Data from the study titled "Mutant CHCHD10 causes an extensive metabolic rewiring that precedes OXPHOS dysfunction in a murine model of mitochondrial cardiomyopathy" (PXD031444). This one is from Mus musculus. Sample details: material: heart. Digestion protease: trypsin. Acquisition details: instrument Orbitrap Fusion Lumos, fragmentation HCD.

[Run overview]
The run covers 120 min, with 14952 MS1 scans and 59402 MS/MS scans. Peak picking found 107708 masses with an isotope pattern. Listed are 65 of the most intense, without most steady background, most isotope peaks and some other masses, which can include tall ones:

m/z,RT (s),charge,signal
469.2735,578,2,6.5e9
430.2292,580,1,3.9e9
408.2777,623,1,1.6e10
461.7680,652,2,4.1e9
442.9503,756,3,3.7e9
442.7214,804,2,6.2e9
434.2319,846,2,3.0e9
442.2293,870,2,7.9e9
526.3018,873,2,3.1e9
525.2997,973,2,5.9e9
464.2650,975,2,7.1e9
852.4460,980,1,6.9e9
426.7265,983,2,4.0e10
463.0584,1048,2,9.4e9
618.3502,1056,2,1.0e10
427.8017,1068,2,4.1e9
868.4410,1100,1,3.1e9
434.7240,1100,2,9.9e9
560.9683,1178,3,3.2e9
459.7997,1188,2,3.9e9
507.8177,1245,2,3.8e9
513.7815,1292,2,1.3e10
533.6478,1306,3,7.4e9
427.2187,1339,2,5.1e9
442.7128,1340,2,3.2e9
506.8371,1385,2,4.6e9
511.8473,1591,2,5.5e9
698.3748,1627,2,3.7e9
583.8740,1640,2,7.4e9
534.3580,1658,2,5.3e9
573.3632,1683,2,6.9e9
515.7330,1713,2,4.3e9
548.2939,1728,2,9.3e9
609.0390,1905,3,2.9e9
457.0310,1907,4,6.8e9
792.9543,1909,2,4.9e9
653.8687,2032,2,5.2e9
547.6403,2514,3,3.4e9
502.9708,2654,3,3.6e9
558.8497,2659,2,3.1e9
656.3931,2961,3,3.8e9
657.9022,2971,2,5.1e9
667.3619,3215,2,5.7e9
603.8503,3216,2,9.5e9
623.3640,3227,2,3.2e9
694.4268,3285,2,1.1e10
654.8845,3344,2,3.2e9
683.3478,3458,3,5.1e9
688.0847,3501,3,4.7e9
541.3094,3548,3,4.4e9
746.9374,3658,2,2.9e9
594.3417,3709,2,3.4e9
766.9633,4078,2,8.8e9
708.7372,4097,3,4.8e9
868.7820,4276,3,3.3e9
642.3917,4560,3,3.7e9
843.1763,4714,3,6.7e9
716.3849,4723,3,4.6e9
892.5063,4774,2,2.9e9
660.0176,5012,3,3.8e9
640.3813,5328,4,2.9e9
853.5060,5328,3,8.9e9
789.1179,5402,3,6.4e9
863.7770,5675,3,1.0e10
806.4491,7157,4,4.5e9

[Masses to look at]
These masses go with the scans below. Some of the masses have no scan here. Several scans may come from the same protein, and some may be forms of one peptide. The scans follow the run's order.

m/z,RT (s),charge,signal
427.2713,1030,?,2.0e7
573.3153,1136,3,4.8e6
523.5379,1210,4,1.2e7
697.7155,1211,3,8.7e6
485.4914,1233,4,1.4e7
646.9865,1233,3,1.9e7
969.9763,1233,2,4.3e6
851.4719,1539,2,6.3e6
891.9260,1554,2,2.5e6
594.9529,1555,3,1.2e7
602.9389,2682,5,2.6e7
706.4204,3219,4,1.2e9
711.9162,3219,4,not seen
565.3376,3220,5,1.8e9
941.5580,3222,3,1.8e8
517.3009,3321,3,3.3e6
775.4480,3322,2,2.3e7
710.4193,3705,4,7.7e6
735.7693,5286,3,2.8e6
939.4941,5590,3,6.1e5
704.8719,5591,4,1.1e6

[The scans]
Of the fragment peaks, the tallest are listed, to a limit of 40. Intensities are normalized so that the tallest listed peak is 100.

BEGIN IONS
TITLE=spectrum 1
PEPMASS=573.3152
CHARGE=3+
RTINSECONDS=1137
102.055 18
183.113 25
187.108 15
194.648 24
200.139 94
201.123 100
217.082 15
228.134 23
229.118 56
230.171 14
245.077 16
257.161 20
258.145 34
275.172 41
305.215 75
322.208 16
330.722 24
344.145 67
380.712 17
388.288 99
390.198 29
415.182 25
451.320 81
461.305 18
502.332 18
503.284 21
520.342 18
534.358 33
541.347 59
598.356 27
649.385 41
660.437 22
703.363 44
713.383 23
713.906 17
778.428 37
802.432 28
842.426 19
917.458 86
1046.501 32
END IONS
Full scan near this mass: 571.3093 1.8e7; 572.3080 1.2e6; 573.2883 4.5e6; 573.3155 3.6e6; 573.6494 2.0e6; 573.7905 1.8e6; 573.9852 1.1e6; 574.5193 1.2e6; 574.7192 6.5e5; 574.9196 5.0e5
Peak labels:
m/z 451.320: y1
m/z 598.356: y2
m/z 713.383: y3
m/z 842.426: y4
m/z 228.134: b2
m/z 660.437: b3
m/z 330.722: b3++
m/z 503.284: b6++
m/z 534.358: y2-CH4SO
m/z 649.385: y3-CH4SO
m/z 778.428: y4-CH4SO
m/z 322.208: b3-NH3++
m/z 200.139: a2
m/z 102.055: Imm-E
m/z 305.215: whole tag
Peptide candidates:
1) NLK(tmtpro)SEEDM(ox)K(tmtpro) [confident, 99%]
Protein: Myoglobin (Mb, P04247)

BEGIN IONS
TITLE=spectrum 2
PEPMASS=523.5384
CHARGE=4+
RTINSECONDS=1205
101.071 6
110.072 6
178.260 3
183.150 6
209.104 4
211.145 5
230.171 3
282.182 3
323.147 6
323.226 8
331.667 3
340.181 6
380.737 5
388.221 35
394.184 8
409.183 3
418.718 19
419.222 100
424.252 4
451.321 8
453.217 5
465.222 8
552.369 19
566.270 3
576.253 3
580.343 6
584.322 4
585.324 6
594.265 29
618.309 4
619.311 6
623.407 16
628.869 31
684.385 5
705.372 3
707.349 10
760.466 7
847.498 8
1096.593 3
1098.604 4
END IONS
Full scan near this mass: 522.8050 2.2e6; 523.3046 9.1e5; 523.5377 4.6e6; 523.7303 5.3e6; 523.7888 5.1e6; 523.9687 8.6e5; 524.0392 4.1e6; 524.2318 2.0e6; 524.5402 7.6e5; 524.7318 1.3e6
Peak labels:
m/z 451.321: y1
m/z 552.369: y2
m/z 623.407: y3
m/z 760.466: y4
m/z 380.737: y4++
m/z 847.498: y5
m/z 424.252: y5++
m/z 580.343: y8++
m/z 628.869: y9++
m/z 323.147: b3
m/z 394.184: b4
m/z 465.222: b5
m/z 594.265: b6
m/z 707.349: b7
m/z 684.385: y10-NH3++
m/z 576.253: b6-H2O
m/z 566.270: a6
m/z 183.150: internal-PL-CO
m/z 209.104: internal-HA
m/z 211.145: internal-PL
m/z 282.182: internal-PLA
m/z 409.183: internal-HAAE
m/z 101.071: Imm-Q
m/z 110.072: Imm-H
Peptide candidates:
1) GQHAAEIQPLAQSHATK(tmtpro) [confident, 99%]
Protein: Myoglobin (Mb, P04247)

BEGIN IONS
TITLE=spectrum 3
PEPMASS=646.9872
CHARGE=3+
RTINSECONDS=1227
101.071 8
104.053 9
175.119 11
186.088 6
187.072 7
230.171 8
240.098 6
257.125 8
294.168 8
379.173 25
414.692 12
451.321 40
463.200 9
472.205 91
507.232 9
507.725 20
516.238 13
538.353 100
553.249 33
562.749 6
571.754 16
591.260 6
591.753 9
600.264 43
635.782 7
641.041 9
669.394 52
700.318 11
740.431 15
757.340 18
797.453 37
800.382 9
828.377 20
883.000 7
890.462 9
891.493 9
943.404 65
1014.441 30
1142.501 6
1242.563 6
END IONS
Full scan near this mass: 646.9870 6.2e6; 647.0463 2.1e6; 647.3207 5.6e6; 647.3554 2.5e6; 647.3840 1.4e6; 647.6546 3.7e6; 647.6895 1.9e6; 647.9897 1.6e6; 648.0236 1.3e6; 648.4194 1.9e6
Peak labels:
m/z 451.321: y1
m/z 538.353: y2
m/z 669.394: y3
m/z 740.431: y4
m/z 797.453: y5
m/z 294.168: b2
m/z 553.249: b5
m/z 700.318: b6
m/z 757.340: b7
m/z 379.173: b7++
m/z 828.377: b8
m/z 414.692: b8++
m/z 943.404: b9
m/z 472.205: b9++
m/z 1014.441: b10
m/z 507.725: b10++
m/z 1142.501: b11
m/z 571.754: b11++
m/z 600.264: b12++
m/z 635.782: b13++
m/z 463.200: b9-H2O++
m/z 562.749: b11-H2O++
m/z 591.260: b12-H2O++
m/z 591.753: b12-NH3++
m/z 800.382: a8
m/z 186.088: internal-QG
m/z 187.072: internal-AD
m/z 257.125: internal-AQG
m/z 101.071: Imm-Q
m/z 104.053: Imm-M
Peptide candidates:
1) RHSGDFGADAQGAMSK(tmtpro) [confident, 99%]
Protein: Myoglobin (Mb, P04247)

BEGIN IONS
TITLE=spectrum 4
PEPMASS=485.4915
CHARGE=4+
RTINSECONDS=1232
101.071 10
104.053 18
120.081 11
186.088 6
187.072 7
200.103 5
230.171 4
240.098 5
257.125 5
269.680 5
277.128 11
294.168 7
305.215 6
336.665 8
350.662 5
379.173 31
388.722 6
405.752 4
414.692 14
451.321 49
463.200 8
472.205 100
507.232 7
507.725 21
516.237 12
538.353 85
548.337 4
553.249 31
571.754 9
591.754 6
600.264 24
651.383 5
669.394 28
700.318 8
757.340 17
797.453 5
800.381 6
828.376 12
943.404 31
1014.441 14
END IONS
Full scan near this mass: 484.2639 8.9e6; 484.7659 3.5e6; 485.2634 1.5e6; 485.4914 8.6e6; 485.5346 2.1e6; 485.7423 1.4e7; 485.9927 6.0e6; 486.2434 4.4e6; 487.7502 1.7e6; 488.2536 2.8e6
Same neutral mass as scan 3, at another charge and at about the same time. The peaks in common include scan 3's b10, b10++, b11++, b12++, y1, y2, y3 and y5.
Peak labels:
m/z 451.321: y1
m/z 538.353: y2
m/z 269.680: y2++
m/z 669.394: y3
m/z 797.453: y5
m/z 294.168: b2
m/z 553.249: b5
m/z 277.128: b5++
m/z 700.318: b6
m/z 350.662: b6++
m/z 757.340: b7
m/z 379.173: b7++
m/z 828.376: b8
m/z 414.692: b8++
m/z 943.404: b9
m/z 472.205: b9++
m/z 1014.441: b10
m/z 507.725: b10++
m/z 571.754: b11++
m/z 600.264: b12++
m/z 651.383: y3-H2O
m/z 463.200: b9-H2O++
m/z 591.754: b12-NH3++
m/z 800.381: a8
m/z 186.088: internal-QG
m/z 187.072: internal-AD
m/z 200.103: internal-AQ
m/z 257.125: internal-AQG
m/z 101.071: Imm-Q
m/z 104.053: Imm-M
m/z 120.081: Imm-F
m/z 305.215: whole tag
Peptide candidates:
1) RHSGDFGADAQGAMSK(tmtpro) [confident, 99%]
Protein: Myoglobin (Mb, P04247)

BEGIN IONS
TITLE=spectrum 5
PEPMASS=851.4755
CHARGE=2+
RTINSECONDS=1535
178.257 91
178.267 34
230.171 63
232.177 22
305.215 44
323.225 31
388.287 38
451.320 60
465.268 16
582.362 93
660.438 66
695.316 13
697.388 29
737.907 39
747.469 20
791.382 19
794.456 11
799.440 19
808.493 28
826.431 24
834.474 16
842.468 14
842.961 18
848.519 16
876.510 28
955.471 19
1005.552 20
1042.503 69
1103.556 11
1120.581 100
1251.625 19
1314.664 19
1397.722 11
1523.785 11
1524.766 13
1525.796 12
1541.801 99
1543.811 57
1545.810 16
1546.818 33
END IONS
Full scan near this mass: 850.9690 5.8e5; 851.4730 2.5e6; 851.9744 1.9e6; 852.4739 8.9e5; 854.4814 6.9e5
Compared with scan 1, this peptide measures about 15.99 Da lighter. The peaks in common include that scan's b3 and y1. Shifted by that mass: scan 1's y2 to 582.362, y3 to 697.388, y4 to 826.431.
Peak labels:
m/z 451.320: y1
m/z 582.362: y2
m/z 697.388: y3
m/z 826.431: y4
m/z 955.471: y5
m/z 1042.503: y6
m/z 737.907: y7++
m/z 794.456: y8++
m/z 660.438: b3
m/z 747.469: b4
m/z 876.510: b5
m/z 1005.552: b6
m/z 1120.581: b7
m/z 1251.625: b8
m/z 1103.556: b7-NH3
m/z 848.519: a5
m/z 842.468: parent-H2O++
m/z 842.961: parent-NH3++
m/z 305.215: whole tag
Peptide candidates:
1) NLK(tmtpro)SEEDMK(tmtpro) [confident, 99%]
Protein: Myoglobin (Mb, P04247)

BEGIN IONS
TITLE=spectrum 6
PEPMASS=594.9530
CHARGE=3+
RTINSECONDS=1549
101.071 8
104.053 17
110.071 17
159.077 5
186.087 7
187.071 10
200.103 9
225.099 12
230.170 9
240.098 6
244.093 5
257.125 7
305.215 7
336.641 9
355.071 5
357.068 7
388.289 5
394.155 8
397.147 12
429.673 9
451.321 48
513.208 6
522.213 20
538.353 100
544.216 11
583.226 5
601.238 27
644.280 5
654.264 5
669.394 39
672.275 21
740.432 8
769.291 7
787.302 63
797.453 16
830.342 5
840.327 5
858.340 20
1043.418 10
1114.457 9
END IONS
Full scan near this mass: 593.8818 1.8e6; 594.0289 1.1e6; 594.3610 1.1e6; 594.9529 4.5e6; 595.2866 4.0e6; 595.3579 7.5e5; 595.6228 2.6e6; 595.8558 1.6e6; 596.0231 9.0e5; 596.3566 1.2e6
Against scan 4, this peptide measures about 156.10 Da lighter. Shared peaks include scan 4's y1, y2, y3 and y5. Shifted by that mass, divided by the ion's charge: that scan's b5 to 397.147 (b4 here), b6 to 544.216 (b5 here), b7 to 601.238 (b6 here), b8 to 672.275 (b7 here), b8++ to 336.641 (b7++ here).
Peak labels:
m/z 451.321: y1
m/z 538.353: y2
m/z 669.394: y3
m/z 740.432: y4
m/z 797.453: y5
m/z 225.099: b2
m/z 397.147: b4
m/z 544.216: b5
m/z 601.238: b6
m/z 672.275: b7
m/z 336.641: b7++
m/z 787.302: b8
m/z 394.155: b8++
m/z 858.340: b9
m/z 429.673: b9++
m/z 1043.418: b11
m/z 522.213: b11++
m/z 1114.457: b12
m/z 583.226: b6-H2O
m/z 654.264: b7-H2O
m/z 769.291: b8-H2O
m/z 840.327: b9-H2O
m/z 513.208: b11-H2O++
m/z 644.280: a7
m/z 830.342: a9
m/z 159.077: internal-AD-CO
m/z 186.087: internal-QG
m/z 187.071: internal-AD
m/z 200.103: internal-AQ
m/z 244.093: internal-GAD
m/z 257.125: internal-AQG
m/z 101.071: Imm-Q
m/z 104.053: Imm-M
m/z 110.071: Imm-H
m/z 305.215: whole tag
Peptide candidates:
1) HSGDFGADAQGAMSK(tmtpro) [confident, 99%]
Protein: Myoglobin (Mb, P04247)

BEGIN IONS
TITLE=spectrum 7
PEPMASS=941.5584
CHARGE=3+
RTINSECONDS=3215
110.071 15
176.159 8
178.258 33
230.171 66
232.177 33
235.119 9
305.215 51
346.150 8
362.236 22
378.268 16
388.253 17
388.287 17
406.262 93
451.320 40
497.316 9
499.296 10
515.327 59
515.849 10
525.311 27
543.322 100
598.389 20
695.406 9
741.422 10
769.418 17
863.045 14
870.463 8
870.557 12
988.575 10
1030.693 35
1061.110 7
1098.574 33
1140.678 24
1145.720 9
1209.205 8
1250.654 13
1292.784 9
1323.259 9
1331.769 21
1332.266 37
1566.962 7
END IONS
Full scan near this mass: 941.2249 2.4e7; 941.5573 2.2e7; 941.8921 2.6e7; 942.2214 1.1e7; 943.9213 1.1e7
Peak labels:
m/z 451.320: y1
m/z 598.389: y2
m/z 1030.693: y3
m/z 515.849: y3++
m/z 1145.720: y4
m/z 1292.784: y5
m/z 863.045: y6++
m/z 1140.678: y11++
m/z 1209.205: y12++
m/z 406.262: b1
m/z 543.322: b2
m/z 769.418: b4
m/z 870.463: b5
m/z 1098.574: b7
m/z 525.311: b2-H2O
m/z 378.268: a1
m/z 515.327: a2
m/z 741.422: a4
m/z 235.119: internal-HP
m/z 695.406: internal-DK(tmtpro)F
m/z 110.071: Imm-H
m/z 305.215: whole tag
Peptide candidates:
1) (tmtpro)-THPETLDK(tmtpro)FDK(tmtpro)FK(tmtpro) [confident, 99%]
Protein: Myoglobin (Mb, P04247)

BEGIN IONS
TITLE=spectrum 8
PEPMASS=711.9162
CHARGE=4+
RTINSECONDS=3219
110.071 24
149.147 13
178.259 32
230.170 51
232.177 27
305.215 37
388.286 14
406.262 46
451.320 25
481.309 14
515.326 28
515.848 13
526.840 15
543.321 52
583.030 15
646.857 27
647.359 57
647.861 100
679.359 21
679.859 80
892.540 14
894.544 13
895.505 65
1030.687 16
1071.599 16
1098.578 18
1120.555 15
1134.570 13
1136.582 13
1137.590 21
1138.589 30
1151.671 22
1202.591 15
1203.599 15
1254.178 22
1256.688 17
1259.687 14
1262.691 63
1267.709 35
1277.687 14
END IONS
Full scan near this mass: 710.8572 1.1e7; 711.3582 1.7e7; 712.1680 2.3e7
Peak labels:
m/z 451.320: y1
m/z 1030.687: y3
m/z 515.848: y3++
m/z 583.030: y6+++
m/z 1151.671: y11++
m/z 406.262: b1
m/z 543.321: b2
m/z 1098.578: b7
m/z 515.326: a2
m/z 110.071: Imm-H
m/z 305.215: whole tag
Peptide candidates:
1) (tmtpro)-THPETLDK(tmtpro)FDK(tmtpro)FK(tmtpro) and a sodium ion in place of a proton (+21.982 Da), position not fixed by the fragments [tentative, 40%]
Protein: Myoglobin (Mb, P04247), if the peptide is right

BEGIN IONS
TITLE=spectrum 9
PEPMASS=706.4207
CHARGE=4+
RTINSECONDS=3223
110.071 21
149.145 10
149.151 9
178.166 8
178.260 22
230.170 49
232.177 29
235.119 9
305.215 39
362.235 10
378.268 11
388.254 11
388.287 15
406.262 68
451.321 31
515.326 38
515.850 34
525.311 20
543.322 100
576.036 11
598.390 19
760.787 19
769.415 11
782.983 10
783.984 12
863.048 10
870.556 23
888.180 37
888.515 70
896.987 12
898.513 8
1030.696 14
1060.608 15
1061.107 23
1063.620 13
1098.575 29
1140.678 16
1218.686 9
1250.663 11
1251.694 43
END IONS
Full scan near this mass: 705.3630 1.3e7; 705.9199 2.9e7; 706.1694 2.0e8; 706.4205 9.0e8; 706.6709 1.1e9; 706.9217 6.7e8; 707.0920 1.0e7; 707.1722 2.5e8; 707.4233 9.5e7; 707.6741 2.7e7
Same neutral mass as scan 7, in a different charge state and at about the same time. Shared peaks include that scan's b4, b7, y1, y2, y3, y3++, y6++ and y11++.
Peak labels:
m/z 451.321: y1
m/z 598.390: y2
m/z 1030.696: y3
m/z 515.850: y3++
m/z 863.048: y6++
m/z 1140.678: y11++
m/z 760.787: y11+++
m/z 406.262: b1
m/z 543.322: b2
m/z 769.415: b4
m/z 1098.575: b7
m/z 896.987: b10++
m/z 525.311: b2-H2O
m/z 378.268: a1
m/z 515.326: a2
m/z 235.119: internal-HP
m/z 110.071: Imm-H
m/z 305.215: whole tag
Peptide candidates:
1) (tmtpro)-THPETLDK(tmtpro)FDK(tmtpro)FK(tmtpro) [confident, 99%]
Protein: Myoglobin (Mb, P04247)

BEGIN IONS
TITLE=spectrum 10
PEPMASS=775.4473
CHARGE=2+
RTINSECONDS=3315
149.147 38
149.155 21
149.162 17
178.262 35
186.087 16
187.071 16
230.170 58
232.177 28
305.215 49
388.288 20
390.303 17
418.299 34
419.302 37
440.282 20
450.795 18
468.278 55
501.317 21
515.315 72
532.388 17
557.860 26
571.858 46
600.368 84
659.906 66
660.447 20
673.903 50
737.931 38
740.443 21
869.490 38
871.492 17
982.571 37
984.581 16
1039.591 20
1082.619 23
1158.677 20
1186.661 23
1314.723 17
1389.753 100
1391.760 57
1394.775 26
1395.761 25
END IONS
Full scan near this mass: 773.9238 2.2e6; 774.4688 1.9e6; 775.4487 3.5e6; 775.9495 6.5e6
Peak labels:
m/z 1082.619: y7
m/z 468.278: b1
m/z 571.858: b4++
m/z 600.368: b5++
m/z 673.903: b6++
m/z 737.931: b7++
m/z 186.087: y2-H2O
m/z 187.071: y2-NH3
m/z 440.282: a1
m/z 305.215: whole tag
Peptide candidates:
1) (tmtpro)-YK(tmtpro)ELGFQG [confident, 98%]
Protein: Myoglobin (Mb, P04247)

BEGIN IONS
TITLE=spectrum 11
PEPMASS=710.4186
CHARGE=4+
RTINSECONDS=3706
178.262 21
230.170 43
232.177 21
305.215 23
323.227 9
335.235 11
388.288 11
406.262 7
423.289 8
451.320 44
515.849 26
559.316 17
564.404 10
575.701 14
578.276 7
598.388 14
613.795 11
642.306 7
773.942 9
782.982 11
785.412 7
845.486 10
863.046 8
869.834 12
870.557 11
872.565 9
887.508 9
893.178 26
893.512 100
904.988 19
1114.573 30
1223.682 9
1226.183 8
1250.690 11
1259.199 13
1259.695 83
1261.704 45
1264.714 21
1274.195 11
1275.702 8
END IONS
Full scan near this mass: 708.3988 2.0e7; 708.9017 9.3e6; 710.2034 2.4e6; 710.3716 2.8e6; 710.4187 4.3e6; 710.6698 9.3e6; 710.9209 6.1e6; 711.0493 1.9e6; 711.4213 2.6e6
Relative to scan 9, the neutral mass is about 15.99 Da heavier. The peaks in common include that scan's b1, y1, y2, y3++ and y6++. Moved by the same mass, divided by the ion's charge: that scan's b2 to 559.316, b4 to 785.412, b7 to 1114.573, b10++ to 904.988.
Peak labels:
m/z 451.320: y1
m/z 598.388: y2
m/z 515.849: y3++
m/z 863.046: y6++
m/z 575.701: y6+++
m/z 406.262: b1
m/z 559.316: b2
m/z 785.412: b4
m/z 1114.573: b7
m/z 773.942: b8++
m/z 904.988: b10++
m/z 305.215: whole tag
Peptide candidates:
1) (tmtpro)-TH(ox)PETLDK(tmtpro)FDK(tmtpro)FK(tmtpro) [fairly confident, 90%]
Protein: Myoglobin (Mb, P04247)

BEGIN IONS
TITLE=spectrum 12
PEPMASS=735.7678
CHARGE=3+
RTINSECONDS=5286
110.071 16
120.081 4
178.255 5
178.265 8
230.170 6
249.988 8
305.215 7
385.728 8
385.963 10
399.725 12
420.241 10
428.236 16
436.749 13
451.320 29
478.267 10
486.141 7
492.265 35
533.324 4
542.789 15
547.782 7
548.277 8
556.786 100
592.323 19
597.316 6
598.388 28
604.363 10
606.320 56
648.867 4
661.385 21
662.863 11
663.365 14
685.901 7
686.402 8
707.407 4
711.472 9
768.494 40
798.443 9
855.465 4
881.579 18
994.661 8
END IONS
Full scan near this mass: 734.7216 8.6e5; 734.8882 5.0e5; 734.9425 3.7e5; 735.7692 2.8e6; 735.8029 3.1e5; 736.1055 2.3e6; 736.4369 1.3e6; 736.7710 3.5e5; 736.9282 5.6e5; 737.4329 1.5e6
Peak labels:
m/z 451.320: y1
m/z 598.388: y2
m/z 711.472: y3
m/z 768.494: y4
m/z 881.579: y5
m/z 994.661: y6
m/z 420.241: b1
m/z 533.324: b2
m/z 604.363: b3
m/z 661.385: b4
m/z 798.443: b5
m/z 399.725: b5++
m/z 855.465: b6
m/z 428.236: b6++
m/z 492.265: b7++
m/z 556.786: b8++
m/z 606.320: b9++
m/z 662.863: b10++
m/z 547.782: b8-H2O++
m/z 548.277: b8-NH3++
m/z 597.316: b9-H2O++
m/z 110.071: Imm-H
m/z 120.081: Imm-F
m/z 305.215: whole tag
m/z 663.365: b10++ 13C
Peptide candidates:
1) (tmtpro)-DLAGHGQEVLIGLFK(tmtpro) [confident, 99%]
Protein: Myoglobin (Mb, P04247)

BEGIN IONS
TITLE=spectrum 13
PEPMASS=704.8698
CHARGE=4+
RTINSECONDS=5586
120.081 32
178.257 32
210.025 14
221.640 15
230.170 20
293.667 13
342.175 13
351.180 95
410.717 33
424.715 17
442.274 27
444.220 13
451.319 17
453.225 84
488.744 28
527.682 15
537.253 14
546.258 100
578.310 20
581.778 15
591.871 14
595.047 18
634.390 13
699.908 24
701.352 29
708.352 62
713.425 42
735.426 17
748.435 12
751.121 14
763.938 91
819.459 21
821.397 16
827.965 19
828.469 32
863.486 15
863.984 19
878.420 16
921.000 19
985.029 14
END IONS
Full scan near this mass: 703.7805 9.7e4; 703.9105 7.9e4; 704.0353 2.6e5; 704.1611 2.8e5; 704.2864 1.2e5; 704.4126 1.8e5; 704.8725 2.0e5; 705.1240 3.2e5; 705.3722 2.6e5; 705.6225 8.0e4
Peak labels:
m/z 748.435: y6
m/z 634.390: y8++
m/z 699.908: y9++
m/z 735.426: y10++
m/z 763.938: y11++
m/z 827.965: y12++
m/z 863.486: y13++
m/z 921.000: y14++
m/z 985.029: y16++
m/z 442.274: b1
m/z 221.640: b1++
m/z 293.667: b3++
m/z 701.352: b4
m/z 351.180: b4++
m/z 424.715: b5++
m/z 453.225: b6++
m/z 488.744: b7++
m/z 546.258: b8++
m/z 581.778: b9++
m/z 819.459: y12-NH3++
m/z 342.175: b4-H2O++
m/z 444.220: b6-H2O++
m/z 537.253: b8-H2O++
m/z 120.081: Imm-F
m/z 828.469: y12++ 13C
m/z 863.984: y13++ 13C
Peptide candidates:
1) (tmtpro)-HSGDFGADAQGAMSK(tmtpro)ALELFR [confident, 99%]
Protein: Myoglobin (Mb, P04247)

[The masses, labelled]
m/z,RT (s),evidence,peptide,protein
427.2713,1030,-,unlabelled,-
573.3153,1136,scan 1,NLK(tmtpro)SEEDM(ox)K(tmtpro),Mb
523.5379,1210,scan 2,GQHAAEIQPLAQSHATK(tmtpro),Mb
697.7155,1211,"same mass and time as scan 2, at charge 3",GQHAAEIQPLAQSHATK(tmtpro),Mb
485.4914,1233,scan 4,RHSGDFGADAQGAMSK(tmtpro),Mb
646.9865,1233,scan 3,RHSGDFGADAQGAMSK(tmtpro),Mb
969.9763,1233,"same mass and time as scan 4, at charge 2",RHSGDFGADAQGAMSK(tmtpro),Mb
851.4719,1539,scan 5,NLK(tmtpro)SEEDMK(tmtpro),Mb
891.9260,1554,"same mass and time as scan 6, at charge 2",HSGDFGADAQGAMSK(tmtpro),Mb
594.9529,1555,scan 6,HSGDFGADAQGAMSK(tmtpro),Mb
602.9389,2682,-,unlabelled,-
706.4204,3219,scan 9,(tmtpro)-THPETLDK(tmtpro)FDK(tmtpro)FK(tmtpro),Mb
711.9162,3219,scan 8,(tmtpro)-THPETLDK(tmtpro)FDK(tmtpro)FK(tmtpro) + a sodium ion in place of a proton (+21.982 Da) (site open) (only a guess),"Mb, if the peptide is right"
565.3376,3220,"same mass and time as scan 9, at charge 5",(tmtpro)-THPETLDK(tmtpro)FDK(tmtpro)FK(tmtpro),Mb
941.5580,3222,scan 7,(tmtpro)-THPETLDK(tmtpro)FDK(tmtpro)FK(tmtpro),Mb
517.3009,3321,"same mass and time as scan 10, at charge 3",(tmtpro)-YK(tmtpro)ELGFQG,Mb
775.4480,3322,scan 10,(tmtpro)-YK(tmtpro)ELGFQG,Mb
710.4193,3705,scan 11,(tmtpro)-TH(ox)PETLDK(tmtpro)FDK(tmtpro)FK(tmtpro),Mb
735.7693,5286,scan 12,(tmtpro)-DLAGHGQEVLIGLFK(tmtpro),Mb
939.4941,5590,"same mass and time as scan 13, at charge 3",(tmtpro)-HSGDFGADAQGAMSK(tmtpro)ALELFR,Mb
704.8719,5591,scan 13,(tmtpro)-HSGDFGADAQGAMSK(tmtpro)ALELFR,Mb

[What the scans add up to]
- Scans 1, 2, 3, 4, 5, 6, 7, 9, 10, 11, 12 and 13: 8 peptides of Myoglobin (Mb, P04247). These scans cover residues 21-57, 81-97, 119-140 and 147-154 of its 154 residues. Scan 8 may belong here too.